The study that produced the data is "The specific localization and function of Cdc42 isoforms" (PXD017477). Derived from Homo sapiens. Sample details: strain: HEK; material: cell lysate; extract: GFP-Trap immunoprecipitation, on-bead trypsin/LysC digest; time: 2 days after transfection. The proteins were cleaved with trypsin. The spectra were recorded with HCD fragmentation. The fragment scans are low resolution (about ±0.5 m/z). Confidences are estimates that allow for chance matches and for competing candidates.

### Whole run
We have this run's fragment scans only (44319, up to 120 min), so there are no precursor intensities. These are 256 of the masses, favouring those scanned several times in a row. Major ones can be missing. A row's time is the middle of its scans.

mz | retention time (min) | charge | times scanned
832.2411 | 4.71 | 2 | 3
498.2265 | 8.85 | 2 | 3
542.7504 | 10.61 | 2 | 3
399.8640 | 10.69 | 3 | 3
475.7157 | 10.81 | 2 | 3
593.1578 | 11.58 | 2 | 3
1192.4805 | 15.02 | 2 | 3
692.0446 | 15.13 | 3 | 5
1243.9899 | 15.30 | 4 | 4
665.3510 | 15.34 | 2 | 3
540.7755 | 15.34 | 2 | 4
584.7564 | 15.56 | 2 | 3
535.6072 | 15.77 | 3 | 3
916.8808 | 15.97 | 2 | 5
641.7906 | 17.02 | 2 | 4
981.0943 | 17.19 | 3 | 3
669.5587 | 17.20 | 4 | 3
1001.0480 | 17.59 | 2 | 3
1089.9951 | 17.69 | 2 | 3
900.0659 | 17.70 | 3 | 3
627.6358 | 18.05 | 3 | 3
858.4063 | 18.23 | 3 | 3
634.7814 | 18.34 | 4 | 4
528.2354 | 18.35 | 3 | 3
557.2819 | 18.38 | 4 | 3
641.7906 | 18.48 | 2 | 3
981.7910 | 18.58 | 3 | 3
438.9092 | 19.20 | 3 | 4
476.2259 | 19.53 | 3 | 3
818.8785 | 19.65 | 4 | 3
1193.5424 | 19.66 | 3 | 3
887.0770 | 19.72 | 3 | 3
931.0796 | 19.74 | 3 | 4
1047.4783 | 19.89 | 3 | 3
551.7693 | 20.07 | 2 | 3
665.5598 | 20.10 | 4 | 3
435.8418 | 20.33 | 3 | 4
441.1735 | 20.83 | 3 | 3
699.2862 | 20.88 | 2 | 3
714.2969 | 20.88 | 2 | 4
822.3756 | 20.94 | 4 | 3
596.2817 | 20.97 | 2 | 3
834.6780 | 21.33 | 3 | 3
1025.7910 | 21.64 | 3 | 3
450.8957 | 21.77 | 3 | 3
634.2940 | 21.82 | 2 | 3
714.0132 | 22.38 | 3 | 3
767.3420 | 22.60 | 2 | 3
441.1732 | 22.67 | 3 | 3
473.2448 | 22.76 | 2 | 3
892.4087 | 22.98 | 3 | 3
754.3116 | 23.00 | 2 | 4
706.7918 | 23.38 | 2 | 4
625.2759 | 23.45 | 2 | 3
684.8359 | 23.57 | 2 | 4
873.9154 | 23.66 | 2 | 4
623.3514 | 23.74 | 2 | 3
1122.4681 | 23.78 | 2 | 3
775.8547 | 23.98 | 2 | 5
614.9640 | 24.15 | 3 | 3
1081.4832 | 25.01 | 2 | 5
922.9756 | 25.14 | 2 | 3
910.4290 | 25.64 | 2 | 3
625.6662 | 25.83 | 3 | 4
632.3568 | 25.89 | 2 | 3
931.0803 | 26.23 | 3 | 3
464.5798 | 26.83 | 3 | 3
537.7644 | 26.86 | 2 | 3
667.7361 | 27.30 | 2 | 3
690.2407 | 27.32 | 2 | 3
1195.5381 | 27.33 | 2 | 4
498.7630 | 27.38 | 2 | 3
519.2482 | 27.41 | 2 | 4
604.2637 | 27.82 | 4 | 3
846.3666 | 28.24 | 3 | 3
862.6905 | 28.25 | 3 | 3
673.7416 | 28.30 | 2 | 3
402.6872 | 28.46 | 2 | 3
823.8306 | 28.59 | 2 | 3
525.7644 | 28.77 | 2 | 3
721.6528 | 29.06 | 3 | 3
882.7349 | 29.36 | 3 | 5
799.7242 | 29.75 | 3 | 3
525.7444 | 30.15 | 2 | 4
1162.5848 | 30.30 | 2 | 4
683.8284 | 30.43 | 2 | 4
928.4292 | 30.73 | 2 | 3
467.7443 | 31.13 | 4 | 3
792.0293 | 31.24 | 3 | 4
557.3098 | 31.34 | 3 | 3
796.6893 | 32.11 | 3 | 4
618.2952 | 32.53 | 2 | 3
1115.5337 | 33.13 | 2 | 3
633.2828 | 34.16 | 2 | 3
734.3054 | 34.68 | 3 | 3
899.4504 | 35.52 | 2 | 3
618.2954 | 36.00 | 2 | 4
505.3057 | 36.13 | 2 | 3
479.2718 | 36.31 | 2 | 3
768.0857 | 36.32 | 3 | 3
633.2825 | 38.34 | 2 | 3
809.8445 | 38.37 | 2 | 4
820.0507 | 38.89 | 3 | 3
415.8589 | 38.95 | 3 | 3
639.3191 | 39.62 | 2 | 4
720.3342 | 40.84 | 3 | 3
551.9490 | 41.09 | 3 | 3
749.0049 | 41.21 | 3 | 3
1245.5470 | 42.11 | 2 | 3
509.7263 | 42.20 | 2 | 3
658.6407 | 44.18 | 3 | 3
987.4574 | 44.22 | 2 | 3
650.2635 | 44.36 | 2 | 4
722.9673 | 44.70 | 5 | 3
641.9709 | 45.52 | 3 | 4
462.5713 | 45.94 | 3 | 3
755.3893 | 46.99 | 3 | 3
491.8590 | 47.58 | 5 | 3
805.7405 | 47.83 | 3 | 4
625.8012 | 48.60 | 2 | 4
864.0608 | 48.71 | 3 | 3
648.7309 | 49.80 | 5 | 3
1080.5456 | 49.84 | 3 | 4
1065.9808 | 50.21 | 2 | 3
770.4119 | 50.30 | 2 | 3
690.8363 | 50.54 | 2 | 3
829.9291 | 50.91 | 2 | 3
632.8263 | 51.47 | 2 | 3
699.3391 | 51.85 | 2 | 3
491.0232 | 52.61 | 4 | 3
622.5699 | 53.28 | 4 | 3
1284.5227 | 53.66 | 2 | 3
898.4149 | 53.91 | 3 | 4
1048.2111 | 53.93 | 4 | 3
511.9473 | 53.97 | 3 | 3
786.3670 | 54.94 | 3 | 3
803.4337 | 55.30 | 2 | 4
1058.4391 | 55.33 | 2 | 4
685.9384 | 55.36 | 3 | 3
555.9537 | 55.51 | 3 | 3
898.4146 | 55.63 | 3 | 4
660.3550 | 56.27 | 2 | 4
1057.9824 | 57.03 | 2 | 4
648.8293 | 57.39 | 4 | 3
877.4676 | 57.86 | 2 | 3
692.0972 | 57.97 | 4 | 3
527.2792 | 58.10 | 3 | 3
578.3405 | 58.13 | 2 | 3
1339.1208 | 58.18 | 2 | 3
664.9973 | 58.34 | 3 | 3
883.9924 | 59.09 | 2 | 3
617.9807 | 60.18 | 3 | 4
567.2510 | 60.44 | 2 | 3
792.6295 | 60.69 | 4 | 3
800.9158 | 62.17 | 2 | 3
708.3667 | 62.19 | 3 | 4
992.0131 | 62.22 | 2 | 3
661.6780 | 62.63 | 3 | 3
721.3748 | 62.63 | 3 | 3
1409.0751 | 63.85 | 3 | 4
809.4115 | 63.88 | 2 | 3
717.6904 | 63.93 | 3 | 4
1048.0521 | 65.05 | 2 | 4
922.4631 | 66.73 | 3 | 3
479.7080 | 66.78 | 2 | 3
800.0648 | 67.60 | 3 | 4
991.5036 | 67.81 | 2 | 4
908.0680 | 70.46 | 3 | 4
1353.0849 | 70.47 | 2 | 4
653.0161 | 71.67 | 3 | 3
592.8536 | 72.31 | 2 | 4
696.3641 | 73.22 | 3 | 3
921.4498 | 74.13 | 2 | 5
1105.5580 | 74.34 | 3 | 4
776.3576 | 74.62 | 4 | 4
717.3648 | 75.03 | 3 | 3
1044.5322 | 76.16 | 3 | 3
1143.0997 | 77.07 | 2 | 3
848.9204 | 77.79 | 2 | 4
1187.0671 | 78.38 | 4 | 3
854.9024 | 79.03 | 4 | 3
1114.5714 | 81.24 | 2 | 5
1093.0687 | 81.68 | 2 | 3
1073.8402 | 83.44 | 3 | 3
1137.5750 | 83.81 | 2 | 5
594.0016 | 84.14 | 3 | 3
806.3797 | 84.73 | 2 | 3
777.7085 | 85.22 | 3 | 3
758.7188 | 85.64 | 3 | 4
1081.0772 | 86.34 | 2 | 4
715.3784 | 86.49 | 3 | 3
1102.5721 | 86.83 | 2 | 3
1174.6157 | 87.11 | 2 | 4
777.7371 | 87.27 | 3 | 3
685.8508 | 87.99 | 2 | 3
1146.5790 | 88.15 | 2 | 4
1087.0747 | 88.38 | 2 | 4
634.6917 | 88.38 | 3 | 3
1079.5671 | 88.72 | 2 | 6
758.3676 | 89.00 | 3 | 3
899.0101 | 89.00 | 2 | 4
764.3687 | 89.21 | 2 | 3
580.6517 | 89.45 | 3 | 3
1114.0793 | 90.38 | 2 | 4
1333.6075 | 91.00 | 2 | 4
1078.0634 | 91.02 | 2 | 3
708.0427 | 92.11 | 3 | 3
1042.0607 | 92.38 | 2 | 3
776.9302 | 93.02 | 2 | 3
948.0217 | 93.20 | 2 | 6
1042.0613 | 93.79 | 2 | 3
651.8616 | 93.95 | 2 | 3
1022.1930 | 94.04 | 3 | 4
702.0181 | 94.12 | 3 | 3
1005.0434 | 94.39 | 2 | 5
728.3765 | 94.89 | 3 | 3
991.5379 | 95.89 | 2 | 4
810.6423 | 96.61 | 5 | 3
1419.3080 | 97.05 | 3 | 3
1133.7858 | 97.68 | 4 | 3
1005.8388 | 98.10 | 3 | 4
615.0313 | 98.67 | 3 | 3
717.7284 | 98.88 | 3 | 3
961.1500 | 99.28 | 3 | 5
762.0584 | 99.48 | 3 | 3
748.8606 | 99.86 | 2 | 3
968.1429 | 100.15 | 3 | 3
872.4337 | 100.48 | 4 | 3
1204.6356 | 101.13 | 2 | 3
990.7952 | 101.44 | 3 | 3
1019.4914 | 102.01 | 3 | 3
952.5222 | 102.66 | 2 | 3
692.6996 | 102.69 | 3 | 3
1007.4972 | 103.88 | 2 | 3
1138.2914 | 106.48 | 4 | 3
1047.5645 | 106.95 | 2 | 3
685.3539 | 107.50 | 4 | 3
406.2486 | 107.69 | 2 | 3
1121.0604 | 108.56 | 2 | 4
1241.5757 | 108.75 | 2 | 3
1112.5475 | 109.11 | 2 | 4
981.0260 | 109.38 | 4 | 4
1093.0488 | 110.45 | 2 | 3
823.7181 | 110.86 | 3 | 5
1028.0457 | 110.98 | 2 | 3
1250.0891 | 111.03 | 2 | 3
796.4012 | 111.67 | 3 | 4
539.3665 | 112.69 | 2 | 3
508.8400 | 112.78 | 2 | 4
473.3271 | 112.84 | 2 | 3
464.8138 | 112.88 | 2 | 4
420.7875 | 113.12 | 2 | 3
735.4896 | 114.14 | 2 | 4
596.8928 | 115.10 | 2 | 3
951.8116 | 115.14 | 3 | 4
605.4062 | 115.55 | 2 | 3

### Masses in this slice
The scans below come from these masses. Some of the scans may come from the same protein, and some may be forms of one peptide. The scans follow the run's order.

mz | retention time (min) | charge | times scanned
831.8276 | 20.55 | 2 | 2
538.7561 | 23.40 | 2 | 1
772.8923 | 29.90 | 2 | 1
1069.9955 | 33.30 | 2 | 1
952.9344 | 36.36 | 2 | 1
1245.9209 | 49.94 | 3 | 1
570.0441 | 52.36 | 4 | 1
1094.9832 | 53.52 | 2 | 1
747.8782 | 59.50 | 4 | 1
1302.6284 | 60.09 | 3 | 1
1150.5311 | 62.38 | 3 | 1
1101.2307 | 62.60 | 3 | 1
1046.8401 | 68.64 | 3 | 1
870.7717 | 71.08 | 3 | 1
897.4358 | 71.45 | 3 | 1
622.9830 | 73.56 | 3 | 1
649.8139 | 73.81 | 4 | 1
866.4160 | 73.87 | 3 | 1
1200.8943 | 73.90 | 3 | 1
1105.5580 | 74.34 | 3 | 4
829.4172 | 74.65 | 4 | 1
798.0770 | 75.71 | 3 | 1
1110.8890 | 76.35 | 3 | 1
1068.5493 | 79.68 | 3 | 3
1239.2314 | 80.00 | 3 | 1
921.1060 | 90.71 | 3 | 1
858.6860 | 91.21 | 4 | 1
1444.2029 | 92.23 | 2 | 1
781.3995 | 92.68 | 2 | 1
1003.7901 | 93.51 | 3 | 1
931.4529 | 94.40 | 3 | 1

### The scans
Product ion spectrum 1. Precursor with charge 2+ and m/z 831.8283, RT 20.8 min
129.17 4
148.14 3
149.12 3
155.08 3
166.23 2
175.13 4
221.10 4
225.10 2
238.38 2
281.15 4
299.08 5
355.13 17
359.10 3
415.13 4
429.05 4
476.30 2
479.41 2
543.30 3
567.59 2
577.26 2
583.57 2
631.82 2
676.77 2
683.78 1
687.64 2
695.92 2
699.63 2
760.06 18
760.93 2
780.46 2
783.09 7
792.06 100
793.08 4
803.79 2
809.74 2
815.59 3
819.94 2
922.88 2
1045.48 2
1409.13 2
Fragment assignments: -
Call: unidentified

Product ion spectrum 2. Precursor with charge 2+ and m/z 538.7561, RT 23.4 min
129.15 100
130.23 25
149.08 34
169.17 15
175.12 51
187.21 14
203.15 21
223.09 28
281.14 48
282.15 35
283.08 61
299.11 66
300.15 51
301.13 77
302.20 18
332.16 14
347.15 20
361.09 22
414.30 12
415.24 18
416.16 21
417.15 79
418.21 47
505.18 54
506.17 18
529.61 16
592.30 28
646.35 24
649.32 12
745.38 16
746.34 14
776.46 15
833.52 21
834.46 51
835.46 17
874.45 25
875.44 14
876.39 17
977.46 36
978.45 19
Fragment assignments:
mz,ion
417.15,y3
646.35,y5
745.38,y6
874.45,y7
977.46,y8
203.15,b2
332.16,b3
175.12,y1 or a2
529.61,precursor-H2O++
875.44,y7 isotope
978.45,y8 isotope
Call: VCEVDNELR
Probability: 90%
Other possibilities: none close

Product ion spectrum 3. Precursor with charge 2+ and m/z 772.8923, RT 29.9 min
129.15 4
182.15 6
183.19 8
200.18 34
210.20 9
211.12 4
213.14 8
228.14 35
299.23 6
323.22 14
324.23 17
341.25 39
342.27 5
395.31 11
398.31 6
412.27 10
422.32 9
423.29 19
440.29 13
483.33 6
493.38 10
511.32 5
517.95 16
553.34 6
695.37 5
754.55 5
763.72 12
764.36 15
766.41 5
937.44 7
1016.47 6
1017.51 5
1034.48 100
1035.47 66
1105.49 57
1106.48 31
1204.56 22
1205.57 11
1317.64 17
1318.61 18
Fragment assignments:
mz,ion
695.37,y7
766.41,y8
937.44,y10
1034.48,y11
517.95,y11++
1105.49,y12
553.34,y12++
1204.56,y13
1317.64,y14
228.14,b2
341.25,b3
440.29,b4
511.32,b5
129.15,y1-H2O
1016.47,y11-H2O
210.20,b2-H2O
323.22,b3-H2O
324.23,b3-NH3
422.32,b4-H2O
423.29,b4-NH3
493.38,b5-H2O
200.18,a2
412.27,a4
483.33,a5
763.72,precursor-H2O++
1035.47,y11 isotope
1106.48,y12 isotope
1205.57,y13 isotope
Call: QVLVAPGNAGTACSEK
Probability: 90%
Other possibilities: none close

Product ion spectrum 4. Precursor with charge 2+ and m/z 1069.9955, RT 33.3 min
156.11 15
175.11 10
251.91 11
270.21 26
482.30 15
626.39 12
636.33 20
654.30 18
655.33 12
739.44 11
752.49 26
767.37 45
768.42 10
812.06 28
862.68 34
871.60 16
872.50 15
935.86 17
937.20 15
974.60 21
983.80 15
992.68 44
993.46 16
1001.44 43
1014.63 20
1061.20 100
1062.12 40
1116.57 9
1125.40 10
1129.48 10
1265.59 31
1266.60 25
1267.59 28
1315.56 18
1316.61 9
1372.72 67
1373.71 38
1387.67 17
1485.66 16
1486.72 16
Fragment assignments:
mz,ion
156.11,y1
270.21,y2
482.30,y4
752.49,y6
1014.63,y8
1129.48,y9
1315.56,y11
1372.72,y12
1485.66,y13
812.06,y14++
862.68,y15++
654.30,b7
767.37,b8
1125.40,b12
1387.67,b14
992.68,b19++
636.33,b7-H2O
626.39,a7
739.44,a8
1061.20,precursor-H2O++
768.42,b8 isotope
1316.61,y11 isotope
1373.71,y12 isotope
1486.72,y13 isotope
Call: ATAGDTHLGGEDFDNRLVNH
Probability: 99%
Other possibilities: none close

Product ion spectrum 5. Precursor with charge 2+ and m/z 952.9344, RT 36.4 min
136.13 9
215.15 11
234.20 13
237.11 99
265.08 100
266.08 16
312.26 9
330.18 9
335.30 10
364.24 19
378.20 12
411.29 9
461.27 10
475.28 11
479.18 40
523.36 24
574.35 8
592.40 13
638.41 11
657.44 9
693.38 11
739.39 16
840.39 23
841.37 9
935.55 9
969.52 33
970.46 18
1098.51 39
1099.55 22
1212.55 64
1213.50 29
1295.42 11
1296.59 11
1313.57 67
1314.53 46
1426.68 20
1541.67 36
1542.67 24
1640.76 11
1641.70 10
Fragment assignments:
mz,ion
234.20,y2
335.30,y3
523.36,y5
638.41,y6
739.39,y7
840.39,y8
969.52,y9
1098.51,y10
1212.55,y11
1313.57,y12
657.44,y12++
1426.68,y13
1541.67,y14
1640.76,y15
265.08,b2
364.24,b3
479.18,b4
592.40,b5
693.38,b6
461.27,b4-H2O
574.35,b5-H2O
237.11,a2
136.13,immonium Y
841.37,y8 isotope
970.46,y9 isotope
1099.55,y10 isotope
1213.50,y11 isotope
1314.53,y12 isotope
1542.67,y14 isotope
1641.70,y15 isotope
Call: TYVDLTNEETTDSTTSK
Probability: 99%
Other possibilities: none close

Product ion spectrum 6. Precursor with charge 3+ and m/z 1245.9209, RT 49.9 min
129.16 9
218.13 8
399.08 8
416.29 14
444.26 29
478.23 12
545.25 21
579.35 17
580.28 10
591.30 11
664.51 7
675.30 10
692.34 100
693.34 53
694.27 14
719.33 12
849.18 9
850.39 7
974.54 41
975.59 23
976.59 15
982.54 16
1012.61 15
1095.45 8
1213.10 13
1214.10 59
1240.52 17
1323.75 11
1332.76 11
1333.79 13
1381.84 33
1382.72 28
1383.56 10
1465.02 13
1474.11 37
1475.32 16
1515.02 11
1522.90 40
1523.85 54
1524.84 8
Fragment assignments:
mz,ion
218.13,y2
444.26,y4
545.25,y5
1012.61,y10
849.18,y16++
1381.84,y26++
1474.11,y28++
1522.90,y29++
416.29,b4
579.35,b5
692.34,b6
974.54,b9
129.16,y1-H2O
1332.76,y26-H3PO4++
675.30,b6-NH3
664.51,a6
693.34,b6 isotope
975.59,b9 isotope
Call: TGKEYIPGQPPLSQSSDSS(ph)PTRNSEPAGLETPEAK
Probability: 40%
Other possibilities: TGKEYIPGQPPLSQSSDS(ph)SPTRNSEPAGLETPEAK [15%]; TGKEYIPGQPPLSQSSDSSPTRNS(ph)EPAGLETPEAK [10%]; TGKEYIPGQPPLSQSS(ph)DSSPTRNSEPAGLETPEAK [5%]
The fragments leave the site open.

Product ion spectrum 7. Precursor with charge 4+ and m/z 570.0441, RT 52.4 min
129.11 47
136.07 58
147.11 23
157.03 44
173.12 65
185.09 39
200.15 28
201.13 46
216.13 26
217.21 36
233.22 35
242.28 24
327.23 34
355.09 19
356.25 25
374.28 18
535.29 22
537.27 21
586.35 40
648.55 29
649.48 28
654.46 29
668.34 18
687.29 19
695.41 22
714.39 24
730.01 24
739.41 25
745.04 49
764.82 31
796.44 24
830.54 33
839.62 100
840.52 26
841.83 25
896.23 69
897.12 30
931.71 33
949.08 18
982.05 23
Fragment assignments:
mz,ion
147.11,y1
654.46,y5
839.62,y15++
896.23,y16++
931.71,y17++
982.05,y18++
201.13,b2
687.29,b7
668.34,b19+++
129.11,y1-H2O
173.12,a2
739.41,y13++ or b15-H2O++
Call: ISNTAISISDHTALAQFCKEK
Probability: 90%
Other possibilities: none close

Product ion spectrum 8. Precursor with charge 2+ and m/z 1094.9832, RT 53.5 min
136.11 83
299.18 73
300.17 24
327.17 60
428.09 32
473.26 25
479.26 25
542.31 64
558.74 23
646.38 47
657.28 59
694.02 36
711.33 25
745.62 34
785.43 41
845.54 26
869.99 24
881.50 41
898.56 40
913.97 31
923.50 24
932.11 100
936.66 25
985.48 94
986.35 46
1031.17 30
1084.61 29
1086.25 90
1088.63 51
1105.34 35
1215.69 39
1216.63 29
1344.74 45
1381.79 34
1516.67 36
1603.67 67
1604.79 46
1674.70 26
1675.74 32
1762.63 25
Fragment assignments:
mz,ion
542.31,y4
657.28,y5
785.43,y6
898.56,y7
985.48,y8
1084.61,y9
1215.69,y10
1344.74,y11
1516.67,y13
1603.67,y14
1674.70,y15
881.50,y16++
932.11,y17++
327.17,b2
428.09,b3
845.54,b8
1105.34,b10
299.18,a2
1086.25,precursor-H2O++
986.35,y8 isotope
1216.63,y10 isotope
1604.79,y14 isotope
1675.74,y15 isotope
Call: YYTSASGDEMVSLKDYCTR
Probability: 90%
Other possibilities: none close

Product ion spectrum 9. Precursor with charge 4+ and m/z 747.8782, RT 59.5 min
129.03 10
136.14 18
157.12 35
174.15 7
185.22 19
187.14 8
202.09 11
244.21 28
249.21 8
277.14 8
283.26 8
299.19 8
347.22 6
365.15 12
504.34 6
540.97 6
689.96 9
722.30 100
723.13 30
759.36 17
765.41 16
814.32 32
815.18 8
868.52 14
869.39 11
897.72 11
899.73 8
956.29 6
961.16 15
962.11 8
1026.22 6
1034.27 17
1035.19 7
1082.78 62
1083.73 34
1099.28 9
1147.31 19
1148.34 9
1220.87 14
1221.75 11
Fragment assignments:
mz,ion
244.21,y2
187.14,y3++
1034.27,y18++
689.96,y18+++
1082.78,y19++
722.30,y19+++
1147.31,y20++
765.41,y20+++
1220.87,y21++
814.32,y21+++
868.52,y22+++
897.72,y23+++
185.22,b2
299.19,b3
129.03,y1-H2O
157.12,a2
136.14,immonium Y
Call: ALNSYFEPPVEESALERRPETISEPK
Probability: 90%
Other possibilities: none close

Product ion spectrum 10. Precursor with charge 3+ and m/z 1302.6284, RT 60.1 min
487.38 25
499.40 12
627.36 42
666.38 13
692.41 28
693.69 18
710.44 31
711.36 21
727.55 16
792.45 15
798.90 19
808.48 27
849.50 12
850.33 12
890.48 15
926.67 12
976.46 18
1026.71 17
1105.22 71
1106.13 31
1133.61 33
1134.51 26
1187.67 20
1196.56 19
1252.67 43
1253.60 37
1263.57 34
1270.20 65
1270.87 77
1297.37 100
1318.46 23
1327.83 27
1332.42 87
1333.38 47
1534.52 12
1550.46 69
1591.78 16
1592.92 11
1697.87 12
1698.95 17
Fragment assignments:
mz,ion
727.55,y6
1252.67,y11
792.45,y14++
1105.22,y21++
499.40,b5
627.36,b6
808.48,b7
926.67,b17++
976.46,b18++
1026.71,b19++
1263.57,b24++
1327.83,b25++
710.44,b7-H3PO4
693.69,b13-H3PO4++
1697.87,b15 or b32++
1270.20,precursor-H3PO4+++
1253.60,y11 isotope
Call: NSPVTKT(ph)PPRDLPTIPGVTSPSSDEPPMEASQSHLR
Probability: 55%
Other possibilities: NS(ph)PVTKTPPRDLPTIPGVTSPSSDEPPMEASQSHLR [20%]
The fragments leave the site open.

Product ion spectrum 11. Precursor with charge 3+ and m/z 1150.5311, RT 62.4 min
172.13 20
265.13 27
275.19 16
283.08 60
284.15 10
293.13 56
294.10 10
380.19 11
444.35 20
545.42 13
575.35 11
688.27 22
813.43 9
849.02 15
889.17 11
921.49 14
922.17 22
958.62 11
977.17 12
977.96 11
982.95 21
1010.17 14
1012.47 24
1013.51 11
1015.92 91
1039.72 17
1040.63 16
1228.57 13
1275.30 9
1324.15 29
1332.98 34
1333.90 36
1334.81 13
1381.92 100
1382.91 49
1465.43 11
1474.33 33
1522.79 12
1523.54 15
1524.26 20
Fragment assignments:
mz,ion
444.35,y4
545.42,y5
1012.47,y10
1228.57,y12
849.02,y16++
1332.98,y25++
1381.92,y26++
921.49,y26+++
1474.33,y28++
1522.79,y29++
1015.92,y29+++
293.13,b2
688.27,b6
1465.43,y28-H2O++
275.19,b2-H2O
265.13,a2
1013.51,y10 isotope
Call: EYIPGQPPLSQSSDSS(ph)PTRNSEPAGLETPEAK
Probability: 45%
Other possibilities: EYIPGQPPLSQSSDS(ph)SPTRNSEPAGLETPEAK [10%]; EYIPGQPPLSQSS(ph)DSSPTRNSEPAGLETPEAK [10%]; EYIPGQPPLSQS(ph)SDSSPTRNSEPAGLETPEAK [10%]
The fragments leave the site open.

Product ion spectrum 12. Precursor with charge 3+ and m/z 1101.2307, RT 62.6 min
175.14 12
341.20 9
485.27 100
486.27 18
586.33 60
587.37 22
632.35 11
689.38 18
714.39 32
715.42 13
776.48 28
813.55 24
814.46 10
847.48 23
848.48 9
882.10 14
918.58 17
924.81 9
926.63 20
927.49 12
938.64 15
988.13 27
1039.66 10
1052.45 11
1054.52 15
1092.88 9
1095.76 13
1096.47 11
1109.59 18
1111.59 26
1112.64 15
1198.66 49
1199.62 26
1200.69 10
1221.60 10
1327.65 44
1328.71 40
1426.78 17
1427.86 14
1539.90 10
Fragment assignments:
mz,ion
175.14,y1
714.39,y6
1327.65,y13
1221.60,b14
988.13,b21++
1039.66,b22++
1109.59,b24-H2O++
715.42,y6 isotope
1328.71,y13 isotope
Call: GAPGAAGSWGRPVGPLARRGCCSAPGTPEVPLTR
Probability: 60%
Other possibilities: none close

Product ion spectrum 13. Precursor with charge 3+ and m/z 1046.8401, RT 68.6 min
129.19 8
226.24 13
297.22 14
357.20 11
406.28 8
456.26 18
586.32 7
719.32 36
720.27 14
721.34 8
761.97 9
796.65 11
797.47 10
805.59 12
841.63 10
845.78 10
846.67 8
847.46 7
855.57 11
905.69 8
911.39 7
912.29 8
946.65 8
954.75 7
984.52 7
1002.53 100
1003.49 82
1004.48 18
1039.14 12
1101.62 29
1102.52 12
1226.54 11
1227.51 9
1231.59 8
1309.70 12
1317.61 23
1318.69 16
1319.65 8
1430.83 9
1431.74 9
Fragment assignments:
mz,ion
406.28,y4
719.32,y7
1002.53,y10
1101.62,y11
1317.61,y13
1430.83,y14
456.26,b5
1226.54,b13
761.97,b16++
805.59,b17++
911.39,b19++
1309.70,b27++
129.19,y1-H2O
984.52,y10-H2O
226.24,b3-H2O
796.65,b17-H2O++
720.27,y7 isotope
1102.52,y11 isotope
1227.51,b13 isotope
1318.69,y13 isotope
1431.74,y14 isotope
Call: VSGPDPKPGSNCSPAQSVLSEVPSVPTN[+0.9840]GMAK
Probability: 85%
Other possibilities: none close

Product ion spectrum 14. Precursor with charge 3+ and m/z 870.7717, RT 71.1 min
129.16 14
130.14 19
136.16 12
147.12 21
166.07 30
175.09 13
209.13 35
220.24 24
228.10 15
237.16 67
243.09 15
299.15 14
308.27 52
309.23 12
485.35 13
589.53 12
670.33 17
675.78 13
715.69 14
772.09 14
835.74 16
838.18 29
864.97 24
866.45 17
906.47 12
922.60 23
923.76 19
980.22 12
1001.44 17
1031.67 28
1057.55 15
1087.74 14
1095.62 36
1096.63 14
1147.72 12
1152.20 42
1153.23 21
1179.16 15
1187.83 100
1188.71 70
Fragment assignments:
mz,ion
147.12,y1
922.60,y16++
980.22,y17++
1095.62,y19++
1152.20,y20++
1187.83,y21++
237.16,b2
308.27,b3
866.45,b8
675.78,b12++
129.16,y1-H2O
130.14,y1-NH3
485.35,y4-NH3
209.13,a2
1031.67,y9 or y18++
864.97,precursor-H2O+++
Call: VHAIQCDVRDPDMVQNTVSELIK
Probability: 90%
Other possibilities: none close

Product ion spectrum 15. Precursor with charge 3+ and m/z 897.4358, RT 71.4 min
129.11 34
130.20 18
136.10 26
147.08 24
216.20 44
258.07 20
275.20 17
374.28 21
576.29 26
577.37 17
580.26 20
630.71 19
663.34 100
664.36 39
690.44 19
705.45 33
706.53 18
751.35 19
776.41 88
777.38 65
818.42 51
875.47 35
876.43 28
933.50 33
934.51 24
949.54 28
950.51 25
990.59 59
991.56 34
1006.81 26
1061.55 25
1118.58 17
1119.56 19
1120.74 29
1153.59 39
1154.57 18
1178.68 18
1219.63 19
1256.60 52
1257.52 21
Fragment assignments:
mz,ion
147.08,y1
275.20,y2
374.28,y3
576.29,y5
663.34,y6
776.41,y7
875.47,y8
990.59,y9
1153.59,y10
1256.60,y11
705.45,b6
818.42,b7
933.50,b8
1061.55,b9
1118.58,b10
1219.63,b11
129.11,y1-H2O
258.07,b2-H2O or y2-NH3
136.10,immonium Y
664.36,y6 isotope
706.53,b6 isotope
934.51,b8 isotope
991.56,y9 isotope
1154.57,y10 isotope
1257.52,y11 isotope
Call: KFTSQLLDQGTSQCYDVLSSDVQK
Probability: 90%
Other possibilities: none close

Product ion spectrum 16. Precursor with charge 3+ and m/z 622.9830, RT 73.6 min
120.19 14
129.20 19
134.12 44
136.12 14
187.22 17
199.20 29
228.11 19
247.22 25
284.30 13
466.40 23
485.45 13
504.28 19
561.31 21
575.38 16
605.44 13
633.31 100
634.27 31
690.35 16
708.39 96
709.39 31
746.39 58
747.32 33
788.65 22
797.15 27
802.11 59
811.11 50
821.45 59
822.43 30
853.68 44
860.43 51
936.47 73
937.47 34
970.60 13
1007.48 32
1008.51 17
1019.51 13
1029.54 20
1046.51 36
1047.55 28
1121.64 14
Fragment assignments:
mz,ion
746.39,y13++
633.31,b5
504.28,y9++ or b8++
860.43,y8 or b7
1007.48,y9 or b8
136.12,immonium Y
634.27,b5 isotope
Call: VIYWANLM(ox)DGELGEIK
Probability: 70%
Other possibilities: none close

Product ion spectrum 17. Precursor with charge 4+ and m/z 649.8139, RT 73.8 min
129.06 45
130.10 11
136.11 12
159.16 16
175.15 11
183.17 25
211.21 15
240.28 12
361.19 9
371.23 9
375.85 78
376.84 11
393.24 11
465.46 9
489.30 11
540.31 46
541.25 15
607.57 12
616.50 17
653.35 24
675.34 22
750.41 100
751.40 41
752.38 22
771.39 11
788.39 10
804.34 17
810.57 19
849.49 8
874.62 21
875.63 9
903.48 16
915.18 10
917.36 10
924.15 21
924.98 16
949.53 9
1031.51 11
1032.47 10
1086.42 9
Fragment assignments:
mz,ion
175.15,y1
393.24,y3
540.31,y4
653.35,y5
750.41,y6
375.85,y6++
849.49,y7
489.30,y8++
771.39,b7
1086.42,b9
810.57,b13++
874.62,b14++
924.15,b15++
616.50,b15+++
915.18,b15-H2O++
371.23,a4
159.16,immonium W
541.25,y4 isotope
751.40,y6 isotope
Call: GGFHEDQWEKEFEKVPLFMSR
Probability: 99%
Other possibilities: none close

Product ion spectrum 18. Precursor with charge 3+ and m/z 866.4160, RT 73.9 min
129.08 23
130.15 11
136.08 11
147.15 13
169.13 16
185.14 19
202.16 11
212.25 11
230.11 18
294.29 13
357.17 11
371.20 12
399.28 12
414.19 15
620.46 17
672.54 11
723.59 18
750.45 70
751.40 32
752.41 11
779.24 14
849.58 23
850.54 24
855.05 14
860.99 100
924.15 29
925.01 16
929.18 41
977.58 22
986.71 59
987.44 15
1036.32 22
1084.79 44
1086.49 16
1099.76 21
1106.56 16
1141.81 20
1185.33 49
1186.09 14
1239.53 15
Fragment assignments:
mz,ion
750.45,y6
849.58,y7
977.58,y8
1106.56,y9
1099.76,y17++
399.28,b4
1086.49,b9
672.54,b11++
924.15,b15++
371.20,a4
779.24,y18+++ or b19+++
751.40,y6 isotope
Call: GGFHEDQWEKEFEKVPLFMSR as its M+1 isotope
Probability: 90%
Other possibilities: none close

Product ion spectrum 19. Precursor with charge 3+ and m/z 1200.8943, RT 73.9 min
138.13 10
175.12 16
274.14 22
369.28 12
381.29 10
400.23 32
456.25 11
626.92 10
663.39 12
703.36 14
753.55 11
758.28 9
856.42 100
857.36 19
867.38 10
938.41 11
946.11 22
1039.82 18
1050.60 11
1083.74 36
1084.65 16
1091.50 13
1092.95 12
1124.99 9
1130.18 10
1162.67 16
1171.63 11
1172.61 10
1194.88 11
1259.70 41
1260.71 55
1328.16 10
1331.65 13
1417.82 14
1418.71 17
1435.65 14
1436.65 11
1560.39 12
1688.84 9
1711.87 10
Fragment assignments:
mz,ion
175.12,y1
400.23,y3
703.36,y6
1091.50,y9
1259.70,y11
1417.82,y13
856.42,y16++
1083.74,y21++
1039.82,y31+++
274.14,b3
1435.65,b15
867.38,b18++
946.11,b20++
1092.95,b23++
1171.63,b25++
369.28,b4-H2O
1331.65,b14-NH3
1418.71,b15-NH3
456.25,a5
1194.88,precursor-H2O+++
1436.65,b15 isotope
Call: SGEIPSEQHPGASASPPCASPPVSAPASWDFGVPQR
Probability: 90%
Other possibilities: none close

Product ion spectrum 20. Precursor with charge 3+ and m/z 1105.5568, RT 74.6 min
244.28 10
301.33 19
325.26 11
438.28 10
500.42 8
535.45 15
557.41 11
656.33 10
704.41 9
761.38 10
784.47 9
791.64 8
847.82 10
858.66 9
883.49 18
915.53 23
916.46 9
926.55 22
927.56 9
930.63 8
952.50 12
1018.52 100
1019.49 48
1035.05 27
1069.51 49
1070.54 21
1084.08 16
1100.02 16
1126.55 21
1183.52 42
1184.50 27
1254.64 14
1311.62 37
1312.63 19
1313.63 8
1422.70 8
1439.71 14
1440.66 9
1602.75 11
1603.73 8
Fragment assignments:
mz,ion
244.28,y2
301.33,y3
500.42,y5
557.41,y6
704.41,y7
761.38,y8
915.53,y10
1069.51,y12
535.45,y12++
1126.55,y13
1183.52,y14
1254.64,y15
1311.62,y16
1439.71,y17
1602.75,y18
858.66,y19++
930.63,y21++
784.47,b6
883.49,b7
1018.52,b8
1422.70,y17-NH3
656.33,b5 or y16++
916.46,y10 isotope
1019.49,b8 isotope
1070.54,y12 isotope
1184.50,y14 isotope
1312.63,y16 isotope
1440.66,y17 isotope
1603.73,y18 isotope
Call: RKELEQVC[+31.9898]NPIISGLYQGAGGPGPGGFGAQGPK
Probability: 35%
Other possibilities: none close

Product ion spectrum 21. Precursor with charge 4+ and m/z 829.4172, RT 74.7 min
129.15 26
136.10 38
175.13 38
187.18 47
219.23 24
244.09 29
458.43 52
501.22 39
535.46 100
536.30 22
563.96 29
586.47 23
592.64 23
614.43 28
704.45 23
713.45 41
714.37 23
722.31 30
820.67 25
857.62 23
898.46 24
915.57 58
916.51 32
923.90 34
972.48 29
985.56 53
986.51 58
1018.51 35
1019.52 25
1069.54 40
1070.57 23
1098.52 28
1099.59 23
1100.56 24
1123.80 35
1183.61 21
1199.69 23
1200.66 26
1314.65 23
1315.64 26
Fragment assignments: -
Call: unassigned

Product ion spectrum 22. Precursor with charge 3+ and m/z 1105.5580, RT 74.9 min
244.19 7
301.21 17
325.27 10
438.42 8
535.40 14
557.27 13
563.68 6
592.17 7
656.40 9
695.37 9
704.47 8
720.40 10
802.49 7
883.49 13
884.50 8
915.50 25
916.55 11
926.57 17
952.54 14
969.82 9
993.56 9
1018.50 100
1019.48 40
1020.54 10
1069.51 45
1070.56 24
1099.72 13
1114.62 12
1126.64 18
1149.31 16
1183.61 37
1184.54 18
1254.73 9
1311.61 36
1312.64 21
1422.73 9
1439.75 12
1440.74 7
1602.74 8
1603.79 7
Fragment assignments:
mz,ion
244.19,y2
301.21,y3
557.27,y6
704.47,y7
915.50,y10
1069.51,y12
535.40,y12++
1126.64,y13
563.68,y13++
1183.61,y14
592.17,y14++
1254.73,y15
1311.61,y16
1439.75,y17
720.40,y17++
1602.74,y18
1149.31,y25++
656.40,b5
883.49,b7
1018.50,b8
1422.73,y17-NH3
993.56,b17-H2O++
1114.62,b21-H2O++ or b9-H2O
1099.72,precursor-H2O+++
884.50,b7 isotope
916.55,y10 isotope
1019.48,b8 isotope
1070.56,y12 isotope
1184.54,y14 isotope
1312.64,y16 isotope
1440.74,y17 isotope
1603.79,y18 isotope
Call: RKELEQVC[+31.9898]NPIISGLYQGAGGPGPGGFGAQGPK
Probability: 35%
Other possibilities: none close

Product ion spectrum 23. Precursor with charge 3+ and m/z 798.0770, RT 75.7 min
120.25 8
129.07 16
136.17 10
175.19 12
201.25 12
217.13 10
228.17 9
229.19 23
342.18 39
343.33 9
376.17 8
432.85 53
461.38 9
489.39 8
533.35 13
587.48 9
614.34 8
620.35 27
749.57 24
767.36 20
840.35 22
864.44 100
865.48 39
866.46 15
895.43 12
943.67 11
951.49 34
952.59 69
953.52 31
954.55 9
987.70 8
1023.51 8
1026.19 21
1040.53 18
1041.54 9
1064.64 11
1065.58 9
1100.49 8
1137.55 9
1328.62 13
Fragment assignments:
mz,ion
175.19,y1
533.35,y5
620.35,y6
767.36,y7
864.44,y8
432.85,y8++
951.49,y9
1064.64,y10
952.59,y18++
1026.19,y19++
229.19,b2
342.18,b3
489.39,b4
1328.62,b12
943.67,y18-H2O++
1100.49,b21-H2O++
461.38,a4
865.48,y8 isotope
1065.58,y10 isotope
Call: IDIFPAKQENGDLSPFSGTSLR
Probability: 90%
Other possibilities: none close

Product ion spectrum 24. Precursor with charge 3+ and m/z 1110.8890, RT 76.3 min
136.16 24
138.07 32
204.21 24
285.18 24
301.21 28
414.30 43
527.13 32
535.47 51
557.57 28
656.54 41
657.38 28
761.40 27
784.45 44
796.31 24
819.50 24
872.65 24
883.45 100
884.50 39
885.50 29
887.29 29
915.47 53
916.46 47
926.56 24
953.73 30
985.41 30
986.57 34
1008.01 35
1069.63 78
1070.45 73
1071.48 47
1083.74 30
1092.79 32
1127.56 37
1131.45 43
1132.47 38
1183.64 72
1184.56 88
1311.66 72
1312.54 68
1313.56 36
Fragment assignments: -
Call: unidentified

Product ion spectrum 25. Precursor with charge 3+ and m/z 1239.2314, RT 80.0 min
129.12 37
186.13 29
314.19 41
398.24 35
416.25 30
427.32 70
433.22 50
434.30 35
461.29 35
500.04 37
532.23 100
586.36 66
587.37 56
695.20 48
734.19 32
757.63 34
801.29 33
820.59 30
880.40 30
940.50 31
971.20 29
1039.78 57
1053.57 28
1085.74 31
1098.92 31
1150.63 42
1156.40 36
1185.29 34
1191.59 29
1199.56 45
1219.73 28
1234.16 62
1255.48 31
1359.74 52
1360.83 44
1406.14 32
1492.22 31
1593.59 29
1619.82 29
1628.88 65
Fragment assignments:
mz,ion
532.23,y5
695.20,y6
940.50,y8
1156.40,y10
1255.48,y11
1219.73,y22++
1406.14,y25++
1085.74,y30+++
129.12,b2
186.13,b3
314.19,b5
461.29,b6
734.19,b9
Call: AGGAGFGTDGDDQEAINEAISVKQEVTDMNYPSNKS
Probability: 90%
Other possibilities: none close

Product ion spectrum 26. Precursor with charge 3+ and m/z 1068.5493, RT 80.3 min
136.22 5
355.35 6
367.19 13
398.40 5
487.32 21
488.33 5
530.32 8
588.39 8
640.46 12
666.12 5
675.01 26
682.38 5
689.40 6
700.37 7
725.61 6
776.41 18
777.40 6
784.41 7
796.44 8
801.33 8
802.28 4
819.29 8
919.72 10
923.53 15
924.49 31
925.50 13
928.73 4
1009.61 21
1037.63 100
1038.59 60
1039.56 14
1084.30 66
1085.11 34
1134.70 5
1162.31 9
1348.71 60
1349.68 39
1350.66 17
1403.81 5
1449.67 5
Fragment assignments:
mz,ion
487.32,y5
588.39,y6
689.40,y7
776.41,y8
923.53,y9
1348.71,y14
675.01,y14++
1449.67,y15
725.61,y15++
819.29,y17++
1084.30,y22++
355.35,b3
640.46,b6
796.44,b8
924.49,b9
1037.63,b10
1134.70,b11
1403.81,b14
784.41,b15++
928.73,b18++
919.72,b18-H2O++
1009.61,a10
136.22,immonium Y
488.33,y5 isotope
777.40,y8 isotope
925.50,b9 isotope
1038.59,b10 isotope
1349.68,y14 isotope
Call: RVVLGDGVQLPPGDYSTTPGGTLFSTTPGGTR
Probability: 99%
Other possibilities: none close

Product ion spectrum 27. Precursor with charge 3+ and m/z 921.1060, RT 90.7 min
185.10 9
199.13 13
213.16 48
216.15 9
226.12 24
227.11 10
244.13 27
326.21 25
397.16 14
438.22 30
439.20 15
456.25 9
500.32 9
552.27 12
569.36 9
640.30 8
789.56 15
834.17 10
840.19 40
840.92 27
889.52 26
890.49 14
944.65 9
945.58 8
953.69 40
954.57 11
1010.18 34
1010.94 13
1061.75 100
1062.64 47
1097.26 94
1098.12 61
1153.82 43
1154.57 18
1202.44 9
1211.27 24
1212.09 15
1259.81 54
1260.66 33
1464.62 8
Fragment assignments:
mz,ion
1202.44,y10
1464.62,y12
789.56,y13++
889.52,y15++
953.69,y16++
1010.18,y17++
1061.75,y18++
1097.26,y19++
1153.82,y20++
1211.27,y21++
1259.81,y22++
840.19,y22+++
244.13,b2
456.25,b4
569.36,b5
640.30,b6
226.12,b2-H2O
438.22,b4-H2O
552.27,b5-NH3
216.15,a2
944.65,y8 or y16-H2O++
Call: ENPDLACLQSIIFDEERSPEEQAK
Probability: 90%
Other possibilities: none close

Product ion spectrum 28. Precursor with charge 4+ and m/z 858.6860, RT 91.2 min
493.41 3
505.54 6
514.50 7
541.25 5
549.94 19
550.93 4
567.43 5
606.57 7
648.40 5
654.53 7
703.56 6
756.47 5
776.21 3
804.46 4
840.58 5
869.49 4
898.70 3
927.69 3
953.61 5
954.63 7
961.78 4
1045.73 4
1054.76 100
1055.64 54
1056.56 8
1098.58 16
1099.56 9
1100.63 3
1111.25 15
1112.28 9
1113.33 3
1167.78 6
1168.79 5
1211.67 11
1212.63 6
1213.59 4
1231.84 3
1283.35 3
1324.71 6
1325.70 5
Fragment assignments:
mz,ion
648.40,y6
804.46,y8
840.58,y15++
954.63,y17++
1054.76,y19++
1111.25,y20++
1167.78,y21++
1231.84,y23++
756.47,b6
869.49,b7
1098.58,b10
549.94,b10++
1211.67,b11
1324.71,b12
1099.56,b10 isotope
1212.63,b11 isotope
1325.70,b12 isotope
Call: NIRENEITGALLPCLDESRFENLGVSSLGER
Probability: 90%
Other possibilities: none close

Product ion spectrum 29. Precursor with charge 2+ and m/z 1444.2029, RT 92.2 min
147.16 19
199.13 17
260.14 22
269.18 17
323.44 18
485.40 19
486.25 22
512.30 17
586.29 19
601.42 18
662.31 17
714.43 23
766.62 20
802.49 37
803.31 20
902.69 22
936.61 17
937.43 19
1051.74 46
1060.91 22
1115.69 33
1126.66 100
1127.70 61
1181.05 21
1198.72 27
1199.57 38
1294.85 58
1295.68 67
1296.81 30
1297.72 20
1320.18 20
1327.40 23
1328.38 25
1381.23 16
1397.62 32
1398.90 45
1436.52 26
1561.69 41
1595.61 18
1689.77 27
Fragment assignments:
mz,ion
147.16,y1
260.14,y2
486.25,y4
601.42,y5
802.49,y7
1126.66,y10
1294.85,y12
1397.62,y13
1181.05,y24++
1199.57,b13
1327.40,b15
936.61,b10-H2O
937.43,b10-NH3
199.13,a2
803.31,y7 isotope
1127.70,y10 isotope
Call: LLEGDGGPNTGGMGAYCPAPQVSNDLLLK
Probability: 90%
Other possibilities: none close

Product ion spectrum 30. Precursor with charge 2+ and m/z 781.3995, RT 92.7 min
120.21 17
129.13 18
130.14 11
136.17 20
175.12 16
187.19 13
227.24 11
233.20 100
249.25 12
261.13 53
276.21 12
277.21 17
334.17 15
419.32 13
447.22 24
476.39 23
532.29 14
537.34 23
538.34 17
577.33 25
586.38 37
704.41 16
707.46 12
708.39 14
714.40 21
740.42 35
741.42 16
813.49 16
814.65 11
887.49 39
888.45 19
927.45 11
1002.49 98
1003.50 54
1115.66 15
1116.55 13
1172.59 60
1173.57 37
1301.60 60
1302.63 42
Fragment assignments:
mz,ion
175.12,y1
276.21,y2
476.39,y4
577.33,y5
740.42,y6
887.49,y7
1002.49,y8
1115.66,y9
1172.59,y10
1301.60,y11
261.13,b2
447.22,b4
233.20,a2
419.32,a4
532.29,a5
120.21,immonium F
136.17,immonium Y
741.42,y6 isotope
888.45,y7 isotope
1003.50,y8 isotope
1116.55,y9 isotope
1302.63,y11 isotope
Call: LFEGIDFYTSITR
Probability: 99%
Other possibilities: none close

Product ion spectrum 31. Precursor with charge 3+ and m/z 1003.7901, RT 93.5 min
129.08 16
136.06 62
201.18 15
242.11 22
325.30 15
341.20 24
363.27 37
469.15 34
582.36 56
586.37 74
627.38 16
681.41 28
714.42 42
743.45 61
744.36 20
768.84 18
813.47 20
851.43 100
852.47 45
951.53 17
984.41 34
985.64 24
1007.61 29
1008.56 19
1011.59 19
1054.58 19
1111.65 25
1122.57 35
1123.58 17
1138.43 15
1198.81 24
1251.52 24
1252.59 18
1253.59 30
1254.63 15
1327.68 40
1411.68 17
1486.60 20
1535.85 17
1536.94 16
Fragment assignments:
mz,ion
363.27,y3
851.43,y7
1007.61,y9
1122.57,y10
1253.59,y11
627.38,y11++
1411.68,y13
469.15,b7++
1138.43,b9
1251.52,b10
743.45,b12++
129.08,y1-H2O
136.06,immonium Y
852.47,y7 isotope
1008.56,y9 isotope
1123.58,y10 isotope
1252.59,b10 isotope
1254.63,y11 isotope
Call: TDYEYQHSNLYAISAMDGVPFMISEK
Probability: 90%
Other possibilities: none close

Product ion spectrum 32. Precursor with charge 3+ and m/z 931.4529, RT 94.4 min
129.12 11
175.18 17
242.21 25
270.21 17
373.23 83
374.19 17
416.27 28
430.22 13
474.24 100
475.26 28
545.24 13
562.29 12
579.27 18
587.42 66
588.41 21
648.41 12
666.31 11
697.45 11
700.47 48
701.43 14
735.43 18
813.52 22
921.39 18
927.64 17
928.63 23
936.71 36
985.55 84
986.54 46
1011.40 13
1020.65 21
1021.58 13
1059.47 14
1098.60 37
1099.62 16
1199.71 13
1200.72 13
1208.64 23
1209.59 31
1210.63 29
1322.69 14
Fragment assignments:
mz,ion
175.18,y1
373.23,y3
474.24,y4
587.42,y5
700.47,y6
813.52,y7
928.63,y8
985.55,y9
1098.60,y10
1199.71,y11
936.71,y18++
1020.65,y20++
416.27,b4
579.27,b5
666.31,b6
921.39,b9
927.64,y18-H2O++
270.21,b3-H2O
562.29,b5-NH3
648.41,b6-H2O
735.43,b7-H2O
374.19,y3 isotope
475.26,y4 isotope
588.41,y5 isotope
701.43,y6 isotope
986.54,y9 isotope
1099.62,y10 isotope
1200.72,y11 isotope
Call: SSLQYSSPAPDGCGDQTLGDLLLTPTR
Probability: 90%
Other possibilities: none close

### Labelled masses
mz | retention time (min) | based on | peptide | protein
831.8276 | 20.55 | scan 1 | unknown | -
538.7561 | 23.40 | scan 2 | VCEVDNELR | SAMHD1
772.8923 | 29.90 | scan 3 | QVLVAPGNAGTACSEK | GART
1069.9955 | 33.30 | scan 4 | ATAGDTHLGGEDFDNRLVNH | HSPA1A (or a close relative)
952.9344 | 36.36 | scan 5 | TYVDLTNEETTDSTTSK | TDP2
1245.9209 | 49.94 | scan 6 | TGKEYIPGQPPLSQSSDSS(ph)PTRNSEPAGLETPEAK (only a guess) | EPRS1, if the peptide is right
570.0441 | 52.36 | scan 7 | ISNTAISISDHTALAQFCKEK | GART
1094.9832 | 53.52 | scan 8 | YYTSASGDEMVSLKDYCTR | HSP90AA1
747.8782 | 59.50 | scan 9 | ALNSYFEPPVEESALERRPETISEPK | TDP2
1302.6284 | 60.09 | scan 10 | NSPVTKT(ph)PPRDLPTIPGVTSPSSDEPPMEASQSHLR (uncertain) | EIF4EBP1, if the peptide is right
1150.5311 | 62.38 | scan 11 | EYIPGQPPLSQSSDSS(ph)PTRNSEPAGLETPEAK (only a guess) | EPRS1, if the peptide is right
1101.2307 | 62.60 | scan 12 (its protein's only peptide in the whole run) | GAPGAAGSWGRPVGPLARRGCCSAPGTPEVPLTR (uncertain) | D2HGDH, if the peptide is right (rests on one peptide)
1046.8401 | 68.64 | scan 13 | VSGPDPKPGSNCSPAQSVLSEVPSVPTN[+0.9840]GMAK | UBA1
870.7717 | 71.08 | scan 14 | VHAIQCDVRDPDMVQNTVSELIK | DECR1
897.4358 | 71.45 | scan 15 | KFTSQLLDQGTSQCYDVLSSDVQK | GNPAT
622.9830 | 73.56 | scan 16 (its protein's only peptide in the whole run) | VIYWANLM(ox)DGELGEIK (uncertain) | DSCAM, if the peptide is right (rests on one peptide)
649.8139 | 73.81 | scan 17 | GGFHEDQWEKEFEKVPLFMSR | TTC4
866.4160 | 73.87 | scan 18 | GGFHEDQWEKEFEKVPLFMSR as its M+1 isotope | TTC4
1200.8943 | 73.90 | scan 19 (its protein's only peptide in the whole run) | SGEIPSEQHPGASASPPCASPPVSAPASWDFGVPQR | DLX2 (rests on one peptide)
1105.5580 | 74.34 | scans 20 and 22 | RKELEQVC[+31.9898]NPIISGLYQGAGGPGPGGFGAQGPK (only a guess) | HSPA1A, if the peptide is right
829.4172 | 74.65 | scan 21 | unknown | -
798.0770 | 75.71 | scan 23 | IDIFPAKQENGDLSPFSGTSLR | a variant or close relative of PLCG1
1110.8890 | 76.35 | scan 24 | unknown | -
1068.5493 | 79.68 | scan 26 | RVVLGDGVQLPPGDYSTTPGGTLFSTTPGGTR | EIF4EBP1
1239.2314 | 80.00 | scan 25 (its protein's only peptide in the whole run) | AGGAGFGTDGDDQEAINEAISVKQEVTDMNYPSNKS | SIRT1 (rests on one peptide)
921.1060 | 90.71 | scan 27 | ENPDLACLQSIIFDEERSPEEQAK | TTC4
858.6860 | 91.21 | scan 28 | NIRENEITGALLPCLDESRFENLGVSSLGER | SAMHD1
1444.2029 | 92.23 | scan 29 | LLEGDGGPNTGGMGAYCPAPQVSNDLLLK | GART
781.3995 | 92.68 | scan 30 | LFEGIDFYTSITR | HSPA1A
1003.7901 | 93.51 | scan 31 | TDYEYQHSNLYAISAMDGVPFMISEK | MVB12B
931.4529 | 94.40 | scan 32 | SSLQYSSPAPDGCGDQTLGDLLLTPTR | GART

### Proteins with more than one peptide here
- Scans 2 and 28: 2 peptides of Deoxynucleoside triphosphate triphosphohydrolase SAMHD1 (SAMHD1, Q9Y3Z3). These scans cover residues 67-97 and 340-348 of its 626 residues.
- Scans 3, 7, 29 and 32: 4 peptides of Trifunctional purine biosynthetic protein adenosine-3 (GART, P22102). These scans cover residues 29-65, 221-249 and 634-660 of its 1010 residues.
- Scans 4 and 30: 2 peptides of Heat shock 70 kDa protein 1A (HSPA1A, P0DMV8). These scans cover residues 221-240 and 287-299 of its 641 residues. 1 of the peptides could also come from a close relative. Scans 20 and 22 may belong here too.
- Scans 5 and 9: 2 peptides of Tyrosyl-DNA phosphodiesterase 2 (TDP2, O95551). These scans cover residues 57-99 of its 362 residues.
- Scans 17, 18 and 27: 2 peptides of Tetratricopeptide repeat protein 4 (TTC4, O95801). These scans cover residues 28-48 and 57-80 of its 387 residues.